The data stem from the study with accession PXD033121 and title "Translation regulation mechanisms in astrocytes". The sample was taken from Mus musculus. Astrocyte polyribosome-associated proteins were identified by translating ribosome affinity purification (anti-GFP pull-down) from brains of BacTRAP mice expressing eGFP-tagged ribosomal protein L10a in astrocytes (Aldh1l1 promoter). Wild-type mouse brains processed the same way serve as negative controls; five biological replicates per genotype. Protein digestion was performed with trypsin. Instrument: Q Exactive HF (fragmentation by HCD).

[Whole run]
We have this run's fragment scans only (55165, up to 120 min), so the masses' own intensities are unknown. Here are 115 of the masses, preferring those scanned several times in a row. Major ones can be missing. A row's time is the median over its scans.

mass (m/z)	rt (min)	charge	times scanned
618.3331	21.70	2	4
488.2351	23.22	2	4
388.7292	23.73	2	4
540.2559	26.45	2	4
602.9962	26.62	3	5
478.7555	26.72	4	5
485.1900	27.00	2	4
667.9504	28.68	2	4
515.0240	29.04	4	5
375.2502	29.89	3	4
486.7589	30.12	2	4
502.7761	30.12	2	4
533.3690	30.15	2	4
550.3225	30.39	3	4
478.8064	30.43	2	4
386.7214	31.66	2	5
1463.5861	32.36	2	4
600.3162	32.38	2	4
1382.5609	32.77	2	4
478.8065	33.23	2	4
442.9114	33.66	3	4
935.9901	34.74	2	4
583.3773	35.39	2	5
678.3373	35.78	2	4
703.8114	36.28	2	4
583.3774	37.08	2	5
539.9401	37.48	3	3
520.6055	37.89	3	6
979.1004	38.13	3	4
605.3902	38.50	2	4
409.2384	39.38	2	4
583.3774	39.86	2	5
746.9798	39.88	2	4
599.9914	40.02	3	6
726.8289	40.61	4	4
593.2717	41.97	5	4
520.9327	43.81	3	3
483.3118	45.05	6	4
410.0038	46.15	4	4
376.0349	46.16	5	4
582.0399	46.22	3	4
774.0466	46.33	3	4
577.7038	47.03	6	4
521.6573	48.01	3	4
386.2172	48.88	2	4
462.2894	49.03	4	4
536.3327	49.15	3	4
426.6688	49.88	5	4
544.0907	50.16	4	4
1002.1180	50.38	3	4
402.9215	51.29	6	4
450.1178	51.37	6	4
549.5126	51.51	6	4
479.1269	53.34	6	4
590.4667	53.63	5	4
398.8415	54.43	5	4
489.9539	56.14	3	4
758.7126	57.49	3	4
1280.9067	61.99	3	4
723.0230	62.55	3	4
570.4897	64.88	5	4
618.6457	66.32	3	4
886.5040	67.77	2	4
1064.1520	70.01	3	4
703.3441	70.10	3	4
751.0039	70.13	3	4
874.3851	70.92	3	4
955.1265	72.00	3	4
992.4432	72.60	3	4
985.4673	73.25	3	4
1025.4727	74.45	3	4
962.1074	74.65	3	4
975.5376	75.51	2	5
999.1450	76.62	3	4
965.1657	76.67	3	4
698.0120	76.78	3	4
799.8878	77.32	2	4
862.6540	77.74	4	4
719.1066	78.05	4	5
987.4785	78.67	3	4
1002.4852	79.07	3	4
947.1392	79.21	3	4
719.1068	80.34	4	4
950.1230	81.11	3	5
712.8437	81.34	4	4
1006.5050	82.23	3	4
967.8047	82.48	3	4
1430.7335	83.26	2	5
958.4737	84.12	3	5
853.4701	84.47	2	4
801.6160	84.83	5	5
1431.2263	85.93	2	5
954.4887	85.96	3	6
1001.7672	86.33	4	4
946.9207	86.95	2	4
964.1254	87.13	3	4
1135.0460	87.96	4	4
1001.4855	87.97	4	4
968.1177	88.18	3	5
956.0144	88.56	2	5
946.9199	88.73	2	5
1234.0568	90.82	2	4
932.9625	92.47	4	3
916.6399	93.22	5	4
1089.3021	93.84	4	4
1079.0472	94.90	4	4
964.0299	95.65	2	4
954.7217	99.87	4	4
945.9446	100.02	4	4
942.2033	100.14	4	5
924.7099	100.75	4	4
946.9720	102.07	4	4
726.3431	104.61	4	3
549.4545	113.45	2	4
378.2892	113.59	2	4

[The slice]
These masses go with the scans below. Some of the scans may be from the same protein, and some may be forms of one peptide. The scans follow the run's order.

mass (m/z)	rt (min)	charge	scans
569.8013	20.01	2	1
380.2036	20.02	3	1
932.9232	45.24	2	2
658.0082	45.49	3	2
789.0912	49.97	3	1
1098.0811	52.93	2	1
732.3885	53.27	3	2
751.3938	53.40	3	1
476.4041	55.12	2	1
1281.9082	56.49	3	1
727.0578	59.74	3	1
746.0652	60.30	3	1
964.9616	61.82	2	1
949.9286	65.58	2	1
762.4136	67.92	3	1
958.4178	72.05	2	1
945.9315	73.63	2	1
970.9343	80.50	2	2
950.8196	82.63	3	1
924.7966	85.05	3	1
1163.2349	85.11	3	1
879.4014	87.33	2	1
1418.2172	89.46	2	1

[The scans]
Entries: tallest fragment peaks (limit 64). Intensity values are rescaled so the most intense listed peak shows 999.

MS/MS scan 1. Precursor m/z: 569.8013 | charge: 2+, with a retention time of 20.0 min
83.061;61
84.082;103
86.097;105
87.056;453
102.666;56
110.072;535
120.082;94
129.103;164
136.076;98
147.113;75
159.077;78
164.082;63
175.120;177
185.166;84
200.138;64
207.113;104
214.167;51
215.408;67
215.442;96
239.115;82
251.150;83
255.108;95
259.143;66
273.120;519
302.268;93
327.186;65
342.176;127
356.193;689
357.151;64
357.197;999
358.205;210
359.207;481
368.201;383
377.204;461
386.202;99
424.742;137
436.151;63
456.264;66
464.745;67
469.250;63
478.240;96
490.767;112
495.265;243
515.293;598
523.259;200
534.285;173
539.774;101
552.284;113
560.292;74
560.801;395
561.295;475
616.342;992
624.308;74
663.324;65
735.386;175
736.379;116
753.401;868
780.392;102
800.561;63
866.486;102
Peak identities:
y1 +R 175.120
y3 +PS 359.207
y5 +GV 515.293
y6 +T 616.342
y7 +H 753.401
y7²⁺ 377.204
y8 +L 866.486
y9²⁺ +N 490.767
y10²⁺ +S 534.285
b2 +AS 159.077
b3 +N 273.120
b4 +L 386.202
b5 +H 523.259
b6 +T 624.308
b8 +GV 780.392
y3-NH3 342.176
y7-H2O 735.386
y7-NH3 736.379
y7-H2O²⁺ 368.201
y8-H2O²⁺ 424.742
b3-H2O 255.108
b7-H2O 663.324
a5 495.265
precursor-H2O²⁺ 560.801
precursor-NH3²⁺ 561.295
HT internal 239.115
LH internal 251.150
immonium L/I 86.097
immonium N 87.056
immonium H 110.072
Hits:
* ASNLHTGVPSR (prob. 99%)
Source protein: Immunoglobulin kappa chain variable 15-103 (Igkv15-103, A0A140T8P3)

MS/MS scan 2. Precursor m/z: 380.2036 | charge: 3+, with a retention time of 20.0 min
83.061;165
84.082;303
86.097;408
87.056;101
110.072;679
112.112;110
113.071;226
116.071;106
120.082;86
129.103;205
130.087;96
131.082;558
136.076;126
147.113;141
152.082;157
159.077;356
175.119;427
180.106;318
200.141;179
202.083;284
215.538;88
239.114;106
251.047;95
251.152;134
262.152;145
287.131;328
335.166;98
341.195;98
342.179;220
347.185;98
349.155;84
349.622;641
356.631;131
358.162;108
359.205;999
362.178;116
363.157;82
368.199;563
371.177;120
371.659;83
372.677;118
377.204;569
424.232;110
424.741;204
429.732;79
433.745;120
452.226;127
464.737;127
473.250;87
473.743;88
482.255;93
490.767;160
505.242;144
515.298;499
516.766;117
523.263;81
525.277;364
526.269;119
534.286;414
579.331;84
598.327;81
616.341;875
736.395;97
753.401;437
The same neutral mass as scan 1, in a different charge state and at about the same time. Recurring here: that scan's y1, y3, y5, y6, y7, y7²⁺, y9²⁺ and y10²⁺.
Peak identities:
y1 +R 175.119
y2 +S 262.152
y3 +P 359.205
y3²⁺ 180.106
y5 +GV 515.298
y6 +T 616.341
y7 +H 753.401
y7²⁺ 377.204
y8²⁺ +L 433.745
y9²⁺ +N 490.767
y10²⁺ +S 534.286
b2 +AS 159.077
b5 +NLH 523.263
y3-H2O 341.195
y3-NH3 342.179
y6-H2O 598.327
y8-H2O²⁺ 424.741
y9-NH3²⁺ 482.255
y10-H2O²⁺ 525.277
b4-H2O 368.199
b10-H2O²⁺ 473.743
a2 131.082
SN internal 202.083
HT internal 239.114
LH internal 251.152
SNLH internal 452.226
immonium L/I 86.097
immonium N 87.056
immonium H 110.072
Hits:
* ASNLHTGVPSR (prob. 99%)
Source protein: Immunoglobulin kappa chain variable 15-103 (Igkv15-103, A0A140T8P3)

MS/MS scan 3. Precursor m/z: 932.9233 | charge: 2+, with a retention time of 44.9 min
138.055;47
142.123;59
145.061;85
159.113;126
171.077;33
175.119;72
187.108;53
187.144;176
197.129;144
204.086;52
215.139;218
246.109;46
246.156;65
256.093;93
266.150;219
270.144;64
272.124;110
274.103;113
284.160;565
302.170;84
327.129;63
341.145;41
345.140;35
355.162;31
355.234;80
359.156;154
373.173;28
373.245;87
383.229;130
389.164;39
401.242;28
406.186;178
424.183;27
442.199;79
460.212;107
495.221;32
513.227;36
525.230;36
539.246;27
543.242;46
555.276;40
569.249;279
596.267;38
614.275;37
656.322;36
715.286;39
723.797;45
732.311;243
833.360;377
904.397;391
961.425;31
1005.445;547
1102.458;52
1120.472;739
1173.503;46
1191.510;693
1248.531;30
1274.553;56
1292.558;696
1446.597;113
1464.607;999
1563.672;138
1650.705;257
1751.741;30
Peak identities:
y1 +R 175.119
y2 +A 246.156
y3 +C(cam) 406.186
y4 +Y 569.249
y5 +Y 732.311
y6 +T 833.360
y7 +A 904.397
y8 +T 1005.445
y9 +D 1120.472
y15 1751.741
y5-NH3 715.286
y9-H2O 1102.458
VTT-H2O internal 284.160
VTT internal 302.170
DTAT internal 389.164
Hits:
* LNSVTTEDTATYYC(cam)AR (prob. 99%)
Source protein: Igh protein (Igh, Q5U413) (or a close relative)

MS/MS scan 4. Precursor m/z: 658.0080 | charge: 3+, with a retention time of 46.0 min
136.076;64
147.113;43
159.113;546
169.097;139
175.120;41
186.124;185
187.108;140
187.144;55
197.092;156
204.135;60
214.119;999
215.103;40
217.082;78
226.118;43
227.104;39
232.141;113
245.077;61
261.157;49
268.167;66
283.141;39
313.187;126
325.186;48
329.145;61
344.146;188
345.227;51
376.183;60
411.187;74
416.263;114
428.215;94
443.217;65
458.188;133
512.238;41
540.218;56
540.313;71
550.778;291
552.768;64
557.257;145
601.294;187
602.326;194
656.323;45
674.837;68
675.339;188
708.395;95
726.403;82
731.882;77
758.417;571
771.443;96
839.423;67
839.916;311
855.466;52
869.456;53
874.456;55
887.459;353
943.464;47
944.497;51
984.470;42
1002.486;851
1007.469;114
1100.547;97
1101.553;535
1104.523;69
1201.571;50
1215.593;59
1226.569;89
Peak identities:
y1 +K 147.113
y8 1007.469
y9 +P 1104.523
y9²⁺ 552.768
y10 +P 1201.571
y10²⁺ 601.294
b2 +AP 169.097
b7 771.443
immonium Y 136.076
Hits:
* APQVYVLPPPEEEM(ox)TKK (prob. 50%)
Source protein: Igh protein (Igh, Q6PJB2) (or a close relative), if the peptide is right

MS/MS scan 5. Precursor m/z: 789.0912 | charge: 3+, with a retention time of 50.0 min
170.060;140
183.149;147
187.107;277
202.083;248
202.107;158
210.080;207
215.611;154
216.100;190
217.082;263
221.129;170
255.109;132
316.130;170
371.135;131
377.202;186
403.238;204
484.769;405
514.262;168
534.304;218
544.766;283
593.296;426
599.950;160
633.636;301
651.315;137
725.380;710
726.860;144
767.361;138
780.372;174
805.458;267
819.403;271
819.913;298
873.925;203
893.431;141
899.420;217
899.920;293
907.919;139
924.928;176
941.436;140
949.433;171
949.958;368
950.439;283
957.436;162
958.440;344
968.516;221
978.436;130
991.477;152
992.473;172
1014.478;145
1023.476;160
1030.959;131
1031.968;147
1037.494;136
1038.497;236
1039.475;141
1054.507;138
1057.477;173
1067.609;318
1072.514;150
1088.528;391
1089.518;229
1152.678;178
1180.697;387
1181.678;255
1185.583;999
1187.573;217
Peak identities:
y8 991.477
y9 +P 1088.528
y9²⁺ 544.766
y10 +P 1185.583
y10²⁺ 593.296
b8²⁺ 403.238
b9²⁺ +Y 484.769
b10 +V 1067.609
b10²⁺ 534.304
y8+i 992.473
Hits:
* GPVRAPQVYVLPPPAEEM(ox)TKK(ac) (prob. 30%)
* GPVRAPQVYVLPPPAEEM(ox)TK(ac)K (prob. 5%)
Source protein: Igh protein (Igh, Q58E56), if the peptide is right

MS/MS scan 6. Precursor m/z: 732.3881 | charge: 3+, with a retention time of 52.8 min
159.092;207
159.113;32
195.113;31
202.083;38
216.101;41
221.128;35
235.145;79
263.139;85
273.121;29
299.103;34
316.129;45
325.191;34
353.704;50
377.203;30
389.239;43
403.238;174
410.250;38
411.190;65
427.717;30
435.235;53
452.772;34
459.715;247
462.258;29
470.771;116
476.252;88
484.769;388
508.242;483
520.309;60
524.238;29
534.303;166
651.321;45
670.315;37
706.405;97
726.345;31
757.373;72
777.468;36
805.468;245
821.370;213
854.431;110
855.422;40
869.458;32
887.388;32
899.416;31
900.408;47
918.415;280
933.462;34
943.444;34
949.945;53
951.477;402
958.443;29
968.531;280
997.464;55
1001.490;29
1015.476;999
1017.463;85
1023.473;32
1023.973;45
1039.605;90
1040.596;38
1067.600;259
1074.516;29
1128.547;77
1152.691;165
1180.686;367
Peak identities:
y4 524.238
y7 +PAE 821.370
y7²⁺ 411.190
y8 +P 918.415
y8²⁺ 459.715
y9 +P 1015.476
y9²⁺ 508.242
b4 410.250
b7 +APQ 706.405
b7²⁺ 353.704
b8 +V 805.468
b8²⁺ 403.238
b9 +Y 968.531
b9²⁺ 484.769
b10 +V 1067.600
b10²⁺ 534.303
b11 +L 1180.686
y7-CH4SO 757.373
y8-CH4SO 854.431
y8-H2O 900.408
y8-CH4SO²⁺ 427.717
y9-CH4SO 951.477
y9-H2O 997.464
b9-NH3²⁺ 476.252
a8 777.468
a10 1039.605
a11 1152.691
PP internal 195.113
VY-CO internal 235.145
VY internal 263.139
Hits:
* GPVRAPQVYVLPPPAEEM(ox)TK (prob. 90%)
Source protein: Igh protein (Igh, Q58E56)

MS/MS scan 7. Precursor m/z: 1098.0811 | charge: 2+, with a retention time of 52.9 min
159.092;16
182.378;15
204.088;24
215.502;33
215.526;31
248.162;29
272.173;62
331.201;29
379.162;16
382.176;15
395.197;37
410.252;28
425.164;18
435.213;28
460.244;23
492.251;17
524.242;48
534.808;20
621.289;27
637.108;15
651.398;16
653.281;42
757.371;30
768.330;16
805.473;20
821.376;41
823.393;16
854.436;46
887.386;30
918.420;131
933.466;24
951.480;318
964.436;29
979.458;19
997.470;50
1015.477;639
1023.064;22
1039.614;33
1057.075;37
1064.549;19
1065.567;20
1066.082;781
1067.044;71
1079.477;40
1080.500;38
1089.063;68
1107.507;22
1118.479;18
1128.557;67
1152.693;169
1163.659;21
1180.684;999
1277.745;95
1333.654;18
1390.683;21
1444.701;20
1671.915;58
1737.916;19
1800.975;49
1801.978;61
Same neutral mass as scan 6, at another charge and at about the same time. Shared peaks include that scan's b4, b8, b11, y4, y7, y8 and y9.
Peak identities:
y2 +TK 248.162
y3 +M(ox) 395.197
y4 +E 524.242
y5 +E 653.281
y7 +PA 821.376
y8 +P 918.420
y9 +P 1015.477
y10 +L 1128.557
y12 +YV 1390.683
b4 410.252
b8 805.473
b11 +YVL 1180.684
b12 +P 1277.745
b16 1671.915
b17 +E 1800.975
y3-CH4SO 331.201
y4-CH4SO 460.244
y7-CH4SO 757.371
y9-CH4SO 951.480
y9-H2O 997.470
b11-NH3 1163.659
a11 1152.693
precursor-CH4SO²⁺ 1066.082
precursor-H2O²⁺ 1089.063
PPPAEE internal 621.289
b17+i 1801.978
Hits:
* GPVRAPQVYVLPPPAEEM(ox)TK (prob. 99%)
Source protein: Igh protein (Igh, Q58E56)

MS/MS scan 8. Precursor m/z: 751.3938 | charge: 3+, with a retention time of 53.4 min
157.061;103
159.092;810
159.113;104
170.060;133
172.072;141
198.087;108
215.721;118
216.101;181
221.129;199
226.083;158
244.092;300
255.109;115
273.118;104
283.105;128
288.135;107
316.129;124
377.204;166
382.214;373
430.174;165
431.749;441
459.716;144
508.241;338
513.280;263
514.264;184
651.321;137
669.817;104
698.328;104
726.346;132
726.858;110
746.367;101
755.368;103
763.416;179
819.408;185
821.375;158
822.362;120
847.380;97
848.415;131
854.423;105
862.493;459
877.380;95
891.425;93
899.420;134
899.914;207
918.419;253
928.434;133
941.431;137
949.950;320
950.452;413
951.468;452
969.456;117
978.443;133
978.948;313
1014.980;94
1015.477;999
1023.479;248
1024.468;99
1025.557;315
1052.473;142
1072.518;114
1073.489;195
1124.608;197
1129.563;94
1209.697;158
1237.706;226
Peak identities: none
Hits: no peptide assigned

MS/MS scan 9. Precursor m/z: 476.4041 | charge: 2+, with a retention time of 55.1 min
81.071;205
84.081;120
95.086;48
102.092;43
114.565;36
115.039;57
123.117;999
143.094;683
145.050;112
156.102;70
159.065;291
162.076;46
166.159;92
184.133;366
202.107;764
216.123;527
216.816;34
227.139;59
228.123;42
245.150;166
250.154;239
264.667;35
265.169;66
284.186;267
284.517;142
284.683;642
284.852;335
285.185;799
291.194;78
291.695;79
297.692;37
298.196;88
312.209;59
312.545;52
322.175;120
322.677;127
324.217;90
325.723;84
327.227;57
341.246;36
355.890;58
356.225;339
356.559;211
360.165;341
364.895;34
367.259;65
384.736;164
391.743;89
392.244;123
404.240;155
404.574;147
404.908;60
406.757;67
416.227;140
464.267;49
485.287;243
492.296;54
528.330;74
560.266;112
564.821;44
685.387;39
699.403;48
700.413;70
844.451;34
Peak identities: none
Hits: no confident match

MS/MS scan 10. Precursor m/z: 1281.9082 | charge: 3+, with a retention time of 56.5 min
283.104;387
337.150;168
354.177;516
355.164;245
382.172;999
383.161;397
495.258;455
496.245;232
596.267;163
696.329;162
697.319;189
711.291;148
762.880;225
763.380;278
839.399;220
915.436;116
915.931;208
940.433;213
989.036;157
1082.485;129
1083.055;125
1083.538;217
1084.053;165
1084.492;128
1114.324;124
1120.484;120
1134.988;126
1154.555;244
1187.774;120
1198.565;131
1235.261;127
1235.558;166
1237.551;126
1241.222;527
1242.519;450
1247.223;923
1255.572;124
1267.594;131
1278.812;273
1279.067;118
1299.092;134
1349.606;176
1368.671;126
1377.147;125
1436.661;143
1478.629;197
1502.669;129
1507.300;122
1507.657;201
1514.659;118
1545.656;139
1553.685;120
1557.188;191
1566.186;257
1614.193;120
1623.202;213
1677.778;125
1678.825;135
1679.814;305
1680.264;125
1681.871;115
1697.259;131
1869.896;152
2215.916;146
Peak identities:
y11²⁺ 711.291
y21²⁺ 1255.572
y22²⁺ +S 1299.092
b25²⁺ 1478.629
Hits:
* C(cam)TFDMFNFLASQHRVLPEGATC(cam)DEEEDEVQLR (prob. 35%)

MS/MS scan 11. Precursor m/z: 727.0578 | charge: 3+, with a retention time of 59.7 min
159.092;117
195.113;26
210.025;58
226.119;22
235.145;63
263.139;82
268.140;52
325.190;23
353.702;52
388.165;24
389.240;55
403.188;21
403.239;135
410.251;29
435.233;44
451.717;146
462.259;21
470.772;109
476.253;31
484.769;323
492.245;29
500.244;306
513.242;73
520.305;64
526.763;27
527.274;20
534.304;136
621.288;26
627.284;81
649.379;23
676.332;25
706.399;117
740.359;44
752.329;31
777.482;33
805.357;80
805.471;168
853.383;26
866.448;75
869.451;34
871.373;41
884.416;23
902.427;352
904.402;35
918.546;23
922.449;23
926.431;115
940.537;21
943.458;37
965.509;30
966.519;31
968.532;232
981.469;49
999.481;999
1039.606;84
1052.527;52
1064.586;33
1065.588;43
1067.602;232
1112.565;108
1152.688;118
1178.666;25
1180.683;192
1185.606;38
Relative to scan 6, this peptide measures about 15.99 Da lighter. Shared peaks include that scan's b7²⁺, b8, b8²⁺, b9, b9²⁺, b10, b10²⁺ and b11. Shifted by that mass, divided by the ion's charge: that scan's y7²⁺ to 403.188, y8 to 902.427, y8²⁺ to 451.717, y9 to 999.481, y9²⁺ to 500.244.
Peak identities:
y7²⁺ 403.188
y8 +P 902.427
y8²⁺ 451.717
y9 +P 999.481
y9²⁺ 500.244
y10 +L 1112.565
b4 410.251
b7 +APQ 706.399
b7²⁺ 353.702
b8 +V 805.471
b8²⁺ 403.239
b9 +Y 968.532
b9²⁺ 484.769
b10 +V 1067.602
b10²⁺ 534.304
b11 +L 1180.683
y8-H2O 884.416
y9-H2O 981.469
b9-NH3²⁺ 476.253
a9 940.537
a10 1039.606
a11 1152.688
PP internal 195.113
PQ internal 226.119
VY-CO internal 235.145
VY internal 263.139
PPPAE internal 492.245
PPPAEE internal 621.288
PVRAPQ internal 649.379
Hits:
* GPVRAPQVYVLPPPAEEMTK (prob. 90%)
Source protein: Igh protein (Igh, Q58E56)

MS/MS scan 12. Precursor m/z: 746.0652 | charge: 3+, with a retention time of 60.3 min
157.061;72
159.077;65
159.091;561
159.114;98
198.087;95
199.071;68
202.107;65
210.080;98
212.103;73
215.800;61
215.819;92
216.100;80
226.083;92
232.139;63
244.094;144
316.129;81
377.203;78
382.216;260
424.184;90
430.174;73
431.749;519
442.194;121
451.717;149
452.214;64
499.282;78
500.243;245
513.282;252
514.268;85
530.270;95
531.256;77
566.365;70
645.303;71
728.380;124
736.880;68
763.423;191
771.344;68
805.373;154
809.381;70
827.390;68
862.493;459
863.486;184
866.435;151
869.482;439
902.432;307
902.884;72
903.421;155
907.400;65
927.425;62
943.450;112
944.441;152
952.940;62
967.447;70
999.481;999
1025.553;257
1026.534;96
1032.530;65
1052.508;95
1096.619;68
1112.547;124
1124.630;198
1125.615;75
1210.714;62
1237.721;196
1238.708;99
Peak identities: none
Hits: no reliable match

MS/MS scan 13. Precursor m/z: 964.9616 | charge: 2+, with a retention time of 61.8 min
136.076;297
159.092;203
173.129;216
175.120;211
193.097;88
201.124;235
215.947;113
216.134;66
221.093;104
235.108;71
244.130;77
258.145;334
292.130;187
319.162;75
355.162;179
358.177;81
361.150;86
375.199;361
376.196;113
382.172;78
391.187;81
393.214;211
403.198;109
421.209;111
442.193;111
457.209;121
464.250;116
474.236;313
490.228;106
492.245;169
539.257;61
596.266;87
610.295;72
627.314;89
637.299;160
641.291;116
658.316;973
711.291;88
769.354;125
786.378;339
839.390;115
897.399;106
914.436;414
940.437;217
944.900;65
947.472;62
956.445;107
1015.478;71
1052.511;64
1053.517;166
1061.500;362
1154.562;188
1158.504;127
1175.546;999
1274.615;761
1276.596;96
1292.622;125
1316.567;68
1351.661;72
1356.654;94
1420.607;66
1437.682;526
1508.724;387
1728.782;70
Peak identities:
y1 +R 175.120
y3 +AE 375.199
y4 +D 490.228
y6 +PA 658.316
y7 +Q 786.378
y8 +Q 914.436
y9 +F 1061.500
y10 +N 1175.546
y11 +V 1274.615
y12 +Y 1437.682
y13 +A 1508.724
y15 +GY 1728.782
b2 +SL 201.124
b3 +G 258.145
b4 +Y 421.209
b5 +A 492.245
b9 1015.478
y3-NH3 358.177
y6-NH3 641.291
y7-NH3 769.354
y8-NH3 897.399
y10-NH3 1158.504
b4-H2O 403.198
b5-H2O 474.236
b6-H2O 637.299
a2 173.129
a4 393.214
a5 464.250
precursor-NH3²⁺ 956.445
GY-CO internal 193.097
GY internal 221.093
YA internal 235.108
GYA internal 292.130
PADA internal 355.162
immonium Y 136.076
Hits:
* SLGYAYVNFQQPADAER (prob. 99%)
Source protein: Polyadenylate-binding protein 1 (Pabpc1, P29341)

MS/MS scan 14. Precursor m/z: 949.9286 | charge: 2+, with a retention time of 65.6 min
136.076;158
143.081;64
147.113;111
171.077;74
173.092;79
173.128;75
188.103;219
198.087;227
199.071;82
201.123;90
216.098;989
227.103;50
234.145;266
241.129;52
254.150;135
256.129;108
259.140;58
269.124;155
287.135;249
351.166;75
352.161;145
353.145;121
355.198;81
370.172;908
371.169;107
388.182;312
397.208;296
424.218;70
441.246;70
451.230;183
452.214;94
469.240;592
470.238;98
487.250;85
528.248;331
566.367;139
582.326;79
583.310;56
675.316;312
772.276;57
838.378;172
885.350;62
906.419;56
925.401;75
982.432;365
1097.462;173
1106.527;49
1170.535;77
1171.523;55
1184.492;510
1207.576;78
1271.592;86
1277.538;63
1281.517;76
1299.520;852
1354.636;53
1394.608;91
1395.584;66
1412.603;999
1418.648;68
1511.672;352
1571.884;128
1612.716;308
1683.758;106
Peak identities:
y1 +K 147.113
y2 +S 234.145
y3 +Y 397.208
y4 +M 528.248
y5 +F 675.316
y6 +Y 838.378
y8 +GS 982.432
y9 +D 1097.462
y10 +S 1184.492
y11 +D 1299.520
y12 +L 1412.603
y13 +V 1511.672
y14 +T 1612.716
y15 +A 1683.758
b2 +NT 216.098
b3 +A 287.135
b4 +T 388.182
b5 +V 487.250
y11-H2O 1281.517
y12-NH3 1395.584
b2-H2O 198.087
b2-NH3 199.071
b3-H2O 269.124
b4-H2O 370.172
b5-H2O 469.240
b6-H2O 582.326
b6-NH3 583.310
a2 188.103
a3 259.140
TA internal 173.092
TV-CO internal 173.128
TV internal 201.123
immonium Y 136.076
Hits:
* NTATVLDSDGSYFMYSK (prob. 99%)
Source protein: Igh protein (Igh, Q58E56)

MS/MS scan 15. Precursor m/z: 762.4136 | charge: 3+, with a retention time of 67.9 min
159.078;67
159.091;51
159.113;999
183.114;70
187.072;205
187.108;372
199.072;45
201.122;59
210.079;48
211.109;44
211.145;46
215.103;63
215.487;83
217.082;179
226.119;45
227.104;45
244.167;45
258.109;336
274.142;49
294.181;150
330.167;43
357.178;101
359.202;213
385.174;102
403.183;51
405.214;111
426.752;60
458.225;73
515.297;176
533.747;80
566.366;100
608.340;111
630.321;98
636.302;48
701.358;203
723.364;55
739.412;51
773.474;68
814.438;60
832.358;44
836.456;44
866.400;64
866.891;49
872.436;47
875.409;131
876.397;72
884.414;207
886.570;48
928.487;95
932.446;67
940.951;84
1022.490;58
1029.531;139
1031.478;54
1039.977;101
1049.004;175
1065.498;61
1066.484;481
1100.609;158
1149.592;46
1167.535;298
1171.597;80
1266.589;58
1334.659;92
Peak identities:
y3 +PSR 359.202
y5 +GV 515.297
y6 +D 630.321
y7 +A 701.358
y8 +L 814.438
y9 +N 928.487
y10 +T 1029.531
y12 +AA 1171.597
y13 +Y 1334.659
b7 739.412
b8²⁺ +L 426.752
Hits:
* QGKSPQLLVYAATNLADGVPSR (prob. 99%)
Source protein: Igk protein (Igk, I6L958)

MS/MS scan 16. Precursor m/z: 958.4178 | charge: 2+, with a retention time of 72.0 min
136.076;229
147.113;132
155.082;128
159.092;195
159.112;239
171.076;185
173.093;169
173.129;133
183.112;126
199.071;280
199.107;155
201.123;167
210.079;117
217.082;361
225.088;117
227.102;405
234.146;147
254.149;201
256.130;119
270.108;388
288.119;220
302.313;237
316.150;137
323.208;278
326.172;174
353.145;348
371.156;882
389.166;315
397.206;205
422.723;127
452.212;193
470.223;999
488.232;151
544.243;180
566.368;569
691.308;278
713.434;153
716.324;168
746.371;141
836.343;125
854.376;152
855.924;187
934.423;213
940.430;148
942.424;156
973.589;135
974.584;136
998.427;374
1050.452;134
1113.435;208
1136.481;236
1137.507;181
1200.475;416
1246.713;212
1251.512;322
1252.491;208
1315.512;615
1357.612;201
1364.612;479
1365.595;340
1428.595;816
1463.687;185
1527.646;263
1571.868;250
Relative to scan 14, this peptide measures about 16.98 Da heavier. The peaks in common include that scan's y1, y2 and y3.
Peak identities:
y1 +K 147.113
y2 +S 234.146
y3 +Y 397.206
y4 +M(ox) 544.243
y5 +F 691.308
y6 +Y 854.376
y8 +GS 998.427
y9 +D 1113.435
y10 +S 1200.475
y11 +D 1315.512
y12 +L 1428.595
y13 +V 1527.646
b2 +N(deam)T 217.082
b3 +A 288.119
b4 +T 389.166
b5 +V 488.232
y8-CH4SO 934.423
y10-CH4SO 1136.481
y11-CH4SO 1251.512
b2-H2O 199.071
b3-H2O 270.108
b4-H2O 371.156
b5-H2O 470.223
TA-H2O internal 155.082
TA internal 173.093
TV-CO internal 173.129
TV-H2O internal 183.112
TV internal 201.123
LDS internal 316.150
immonium Y 136.076
Hits:
* N(deam)TATVLDSDGSYFM(ox)YSK (prob. 98%)
Source protein: Igh protein (Igh, Q58E56)

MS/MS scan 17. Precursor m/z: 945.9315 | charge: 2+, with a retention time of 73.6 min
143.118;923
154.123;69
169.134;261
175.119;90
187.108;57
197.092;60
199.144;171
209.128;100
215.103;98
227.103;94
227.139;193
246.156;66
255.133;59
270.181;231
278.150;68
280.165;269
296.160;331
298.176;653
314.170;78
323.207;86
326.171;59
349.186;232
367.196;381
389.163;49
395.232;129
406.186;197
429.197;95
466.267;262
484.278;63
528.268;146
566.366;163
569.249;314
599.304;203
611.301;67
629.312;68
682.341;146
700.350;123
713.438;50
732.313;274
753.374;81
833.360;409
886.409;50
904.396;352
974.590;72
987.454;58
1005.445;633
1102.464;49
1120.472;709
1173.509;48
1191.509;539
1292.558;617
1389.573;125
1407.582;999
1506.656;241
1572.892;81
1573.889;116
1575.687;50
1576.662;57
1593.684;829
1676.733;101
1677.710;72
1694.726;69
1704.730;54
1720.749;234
Against scan 3, this peptide measures about 26.02 Da heavier. Recurring here: scan 3's y2, y3, y4, y5, y6, y7, y8 and y9.
Peak identities:
y1 +R 175.119
y2 +A 246.156
y3 +C(cam) 406.186
y4 +Y 569.249
y5 +Y 732.313
y6 +T 833.360
y7 +A 904.396
y8 +T 1005.445
y9 +D 1120.472
b8 886.409
b9 +T 987.454
y3-NH3 389.163
y9-H2O 1102.464
b7-H2O 753.374
Hits:
* (+26)-LNSVTTEDTATYYC(cam)AR (prob. 85%)
Source protein: Igh protein (Igh, Q5U413) (or a close relative)

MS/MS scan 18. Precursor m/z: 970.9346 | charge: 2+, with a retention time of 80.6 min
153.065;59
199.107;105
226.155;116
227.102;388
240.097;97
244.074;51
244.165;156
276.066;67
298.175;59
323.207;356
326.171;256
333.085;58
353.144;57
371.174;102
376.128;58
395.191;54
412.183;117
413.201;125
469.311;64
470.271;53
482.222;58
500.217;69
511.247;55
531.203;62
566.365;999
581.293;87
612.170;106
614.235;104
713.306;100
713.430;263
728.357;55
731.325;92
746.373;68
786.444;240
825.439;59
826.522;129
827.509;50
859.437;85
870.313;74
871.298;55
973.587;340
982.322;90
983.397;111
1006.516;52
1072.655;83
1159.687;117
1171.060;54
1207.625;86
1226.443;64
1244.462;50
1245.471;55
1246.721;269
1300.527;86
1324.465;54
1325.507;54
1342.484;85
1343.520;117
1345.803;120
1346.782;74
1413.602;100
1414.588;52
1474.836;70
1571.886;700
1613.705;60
Peak identities:
b13 1413.602
b2-H2O 240.097
b4-H2O 412.183
b5-H2O 511.247
Hits:
* (ac)-NTATVLDSDGSYFMYSK (prob. 30%)
* NTATVLDSDGSYFMYSK(ac) (prob. 5%)
Source protein: Igh protein (Igh, Q58E56), if the peptide is right

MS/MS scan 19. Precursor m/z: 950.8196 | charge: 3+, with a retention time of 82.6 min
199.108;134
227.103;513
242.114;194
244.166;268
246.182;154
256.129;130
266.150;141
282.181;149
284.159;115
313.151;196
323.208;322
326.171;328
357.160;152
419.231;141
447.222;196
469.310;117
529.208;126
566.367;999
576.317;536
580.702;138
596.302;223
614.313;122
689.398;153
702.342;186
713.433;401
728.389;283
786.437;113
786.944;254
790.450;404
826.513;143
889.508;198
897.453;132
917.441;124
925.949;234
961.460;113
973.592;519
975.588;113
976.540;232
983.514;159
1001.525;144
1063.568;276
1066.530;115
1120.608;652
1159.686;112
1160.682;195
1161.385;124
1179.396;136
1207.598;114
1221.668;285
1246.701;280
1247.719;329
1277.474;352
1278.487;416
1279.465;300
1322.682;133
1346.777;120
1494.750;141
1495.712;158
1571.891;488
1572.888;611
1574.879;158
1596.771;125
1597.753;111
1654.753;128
Peak identities:
y2 +VK 246.182
y5 +GC(cam)L 576.317
y6 +L 689.398
y7 +T 790.450
y8 +V 889.508
y9 +S 976.540
y10 +S 1063.568
y11 +G 1120.608
y12 +T 1221.668
y13 +T 1322.682
y16 +C(cam)GG 1596.771
b6 614.313
b2-H2O 242.114
b3-H2O 313.151
b6-H2O 596.302
APS internal 256.129
PSV-H2O internal 266.150
PLA internal 282.181
PSV internal 284.159
PVC(cam) internal 357.160
PSVY internal 447.222
Hits:
* (cam)-TTAPSVYPLAPVC(cam)GGTTGSSVTLGC(cam)LVK (prob. 35%)
Source protein: Igh protein (Igh, Q58E56), if the peptide is right

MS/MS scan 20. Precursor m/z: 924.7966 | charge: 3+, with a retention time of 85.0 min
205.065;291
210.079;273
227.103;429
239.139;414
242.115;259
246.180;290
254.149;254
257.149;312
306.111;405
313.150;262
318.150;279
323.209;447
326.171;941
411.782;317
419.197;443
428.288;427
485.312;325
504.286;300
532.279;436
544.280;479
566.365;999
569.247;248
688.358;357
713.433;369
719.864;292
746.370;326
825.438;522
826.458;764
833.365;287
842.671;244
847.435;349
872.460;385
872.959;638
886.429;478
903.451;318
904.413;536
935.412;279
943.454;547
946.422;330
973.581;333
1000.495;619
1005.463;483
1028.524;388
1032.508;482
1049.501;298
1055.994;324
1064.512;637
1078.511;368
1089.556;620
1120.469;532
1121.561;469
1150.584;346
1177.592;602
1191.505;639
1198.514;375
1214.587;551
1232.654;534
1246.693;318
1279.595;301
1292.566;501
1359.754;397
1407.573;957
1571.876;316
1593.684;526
Peak identities:
y4 504.286
y6 +SP 688.358
y10 1214.587
y16²⁺ 943.454
y18²⁺ +EI 1064.512
y20²⁺ +LL 1177.592
b4 419.197
b5 +L 532.279
y10-CH4SO 1150.584
y18-NH3²⁺ 1055.994
b3-H2O 254.149
Hits:
* ITGM(ox)LLEIDNSELLHM(ox)LESPESLR (prob. 40%)
Source protein: Polyadenylate-binding protein 1 (Pabpc1, P29341), if the peptide is right

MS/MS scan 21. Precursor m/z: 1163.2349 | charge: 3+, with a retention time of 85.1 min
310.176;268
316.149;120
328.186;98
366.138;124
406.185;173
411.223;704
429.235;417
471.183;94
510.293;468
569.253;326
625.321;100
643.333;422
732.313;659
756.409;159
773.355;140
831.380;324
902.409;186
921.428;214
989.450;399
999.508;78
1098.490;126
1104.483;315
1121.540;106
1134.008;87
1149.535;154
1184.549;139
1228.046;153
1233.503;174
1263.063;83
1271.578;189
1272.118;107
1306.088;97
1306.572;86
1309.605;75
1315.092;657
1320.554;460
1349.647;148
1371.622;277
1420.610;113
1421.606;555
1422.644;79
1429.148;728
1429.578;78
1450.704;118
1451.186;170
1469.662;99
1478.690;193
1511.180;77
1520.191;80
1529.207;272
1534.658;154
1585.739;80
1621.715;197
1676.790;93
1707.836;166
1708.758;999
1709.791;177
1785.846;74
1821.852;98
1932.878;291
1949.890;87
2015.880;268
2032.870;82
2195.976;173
Peak identities:
y3 +C(cam)AR 406.185
y4 +Y 569.253
y5 +Y 732.313
y6 +V 831.380
y7 +A 902.409
y8 +S 989.450
y9 +D 1104.483
y10 +E 1233.503
y11 +S 1320.554
y12 +T 1421.606
y13 +L 1534.658
y14 +S 1621.715
y20-NH3²⁺ 1184.549
y25-H2O²⁺ 1429.148
b14-H2O 1450.704
b27-H2O²⁺ 1451.186
TVD internal 316.149
LTVD internal 429.235
Hits:
* AILTVDKSSSTAYMELRSLTSEDSAVYYC(cam)AR (prob. 90%)
Source protein: a variant or close relative of Igh protein (Igh, Q6PJB2)

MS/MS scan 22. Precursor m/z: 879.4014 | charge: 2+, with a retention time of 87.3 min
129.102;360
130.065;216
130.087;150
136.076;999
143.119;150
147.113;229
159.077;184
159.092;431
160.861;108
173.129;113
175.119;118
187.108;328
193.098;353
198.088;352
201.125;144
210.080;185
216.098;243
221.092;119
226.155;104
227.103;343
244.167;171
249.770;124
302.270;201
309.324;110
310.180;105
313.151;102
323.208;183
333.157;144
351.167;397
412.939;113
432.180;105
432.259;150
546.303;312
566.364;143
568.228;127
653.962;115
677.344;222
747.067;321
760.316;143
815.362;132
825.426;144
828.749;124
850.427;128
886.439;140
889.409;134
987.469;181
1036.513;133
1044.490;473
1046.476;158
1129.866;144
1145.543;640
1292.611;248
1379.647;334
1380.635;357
Peak identities:
y1 +K 147.113
y3 +WV 432.259
y4 +N 546.303
y5 +M 677.344
y7 +YF 987.469
y8 +G 1044.490
y9 +T 1145.543
y10 +F 1292.611
y11 +S 1379.647
b2 +AS 159.077
b3 +G 216.098
y1-H2O 129.102
y1-NH3 130.087
b3-H2O 198.088
GY-CO internal 193.098
GY internal 221.092
immonium Y 136.076
immonium W 159.092
Hits:
* ASGYSFTGYFMNWVK (prob. 99%)
Source protein: Immunoglobulin heavy variable 1-37 (Ighv1-37, A0A0A6YW32)

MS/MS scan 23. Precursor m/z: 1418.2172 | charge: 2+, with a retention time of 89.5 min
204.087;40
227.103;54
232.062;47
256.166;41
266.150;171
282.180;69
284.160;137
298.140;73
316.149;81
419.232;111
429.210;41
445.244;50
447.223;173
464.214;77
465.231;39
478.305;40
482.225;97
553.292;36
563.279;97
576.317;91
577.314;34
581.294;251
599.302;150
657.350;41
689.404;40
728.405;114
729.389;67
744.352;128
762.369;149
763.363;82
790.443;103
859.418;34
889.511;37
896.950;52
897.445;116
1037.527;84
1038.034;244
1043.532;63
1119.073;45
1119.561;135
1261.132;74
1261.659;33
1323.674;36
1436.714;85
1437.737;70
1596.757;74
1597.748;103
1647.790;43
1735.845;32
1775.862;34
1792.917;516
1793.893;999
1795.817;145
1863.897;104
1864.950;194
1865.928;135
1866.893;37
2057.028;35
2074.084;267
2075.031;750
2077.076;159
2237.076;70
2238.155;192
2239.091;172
Peak identities:
y5 576.317
y6 +L 689.404
y7 +T 790.443
y8 +V 889.511
y15 1436.714
y16 +C(cam) 1596.757
y18 +PV 1792.917
y18²⁺ 896.950
y19 +A 1863.897
y21 +PL 2074.084
y21²⁺ 1037.527
y22²⁺ +Y 1119.073
b3 +(ac)-TTA 316.149
b6 +PSV 599.302
b7 +Y 762.369
b8 +P 859.418
b10 +LA 1043.532
y18-NH3 1775.862
y21-NH3 2057.028
b2-H2O 227.103
b3-H2O 298.140
b5-H2O 482.225
b6-H2O 581.294
b7-H2O 744.352
PSV-H2O internal 266.150
PLA internal 282.180
PSV internal 284.160
YPLA internal 445.244
PSVY internal 447.223
PLAPV internal 478.305
y16+i 1597.748
Hits:
* (ac)-TTAPSVYPLAPVC(cam)GGTTGSSVTLGC(cam)LVK (prob. 40%)
Source protein: Igh protein (Igh, Q58E56), if the peptide is right

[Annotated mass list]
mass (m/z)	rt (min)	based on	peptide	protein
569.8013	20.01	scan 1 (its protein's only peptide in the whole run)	ASNLHTGVPSR	Igkv15-103 (rests on one peptide)
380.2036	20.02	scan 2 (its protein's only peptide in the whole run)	ASNLHTGVPSR	Igkv15-103 (rests on one peptide)
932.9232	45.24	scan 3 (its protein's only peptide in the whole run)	LNSVTTEDTATYYC(cam)AR	Igh (or a close relative) (rests on one peptide)
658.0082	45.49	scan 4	APQVYVLPPPEEEM(ox)TKK (uncertain)	Igh (or a close relative), if the peptide is right
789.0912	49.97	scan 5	GPVRAPQVYVLPPPAEEM(ox)TKK(ac) (only a guess)	Igh, if the peptide is right
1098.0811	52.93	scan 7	GPVRAPQVYVLPPPAEEM(ox)TK	Igh
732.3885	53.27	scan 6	GPVRAPQVYVLPPPAEEM(ox)TK	Igh
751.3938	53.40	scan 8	unlabelled	-
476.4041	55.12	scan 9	unlabelled	-
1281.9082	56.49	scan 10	C(cam)TFDMFNFLASQHRVLPEGATC(cam)DEEEDEVQLR (only a guess)	-
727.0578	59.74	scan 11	GPVRAPQVYVLPPPAEEMTK	Igh
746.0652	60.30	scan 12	unlabelled	-
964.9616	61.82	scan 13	SLGYAYVNFQQPADAER	Pabpc1
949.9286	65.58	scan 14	NTATVLDSDGSYFMYSK	Igh
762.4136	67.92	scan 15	QGKSPQLLVYAATNLADGVPSR	Igk
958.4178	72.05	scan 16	N(deam)TATVLDSDGSYFM(ox)YSK	Igh
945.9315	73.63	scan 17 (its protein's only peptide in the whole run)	(+26)-LNSVTTEDTATYYC(cam)AR	Igh (or a close relative) (rests on one peptide)
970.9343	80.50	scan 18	(ac)-NTATVLDSDGSYFMYSK (only a guess)	Igh, if the peptide is right
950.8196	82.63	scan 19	(cam)-TTAPSVYPLAPVC(cam)GGTTGSSVTLGC(cam)LVK (only a guess)	Igh, if the peptide is right
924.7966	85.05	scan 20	ITGM(ox)LLEIDNSELLHM(ox)LESPESLR (only a guess)	Pabpc1, if the peptide is right
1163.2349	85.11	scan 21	AILTVDKSSSTAYMELRSLTSEDSAVYYC(cam)AR	a variant or close relative of Igh
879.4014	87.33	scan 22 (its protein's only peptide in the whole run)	ASGYSFTGYFMNWVK	Ighv1-37 (rests on one peptide)
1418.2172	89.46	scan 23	(ac)-TTAPSVYPLAPVC(cam)GGTTGSSVTLGC(cam)LVK (only a guess)	Igh, if the peptide is right

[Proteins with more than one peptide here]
- Scans 6, 7, 11, 14 and 16: 2 peptides of Igh protein (Igh, Q58E56). These scans cover residues 371-390 and 423-439 of its 477 residues. Scans 5, 18, 19 and 23 may belong here too.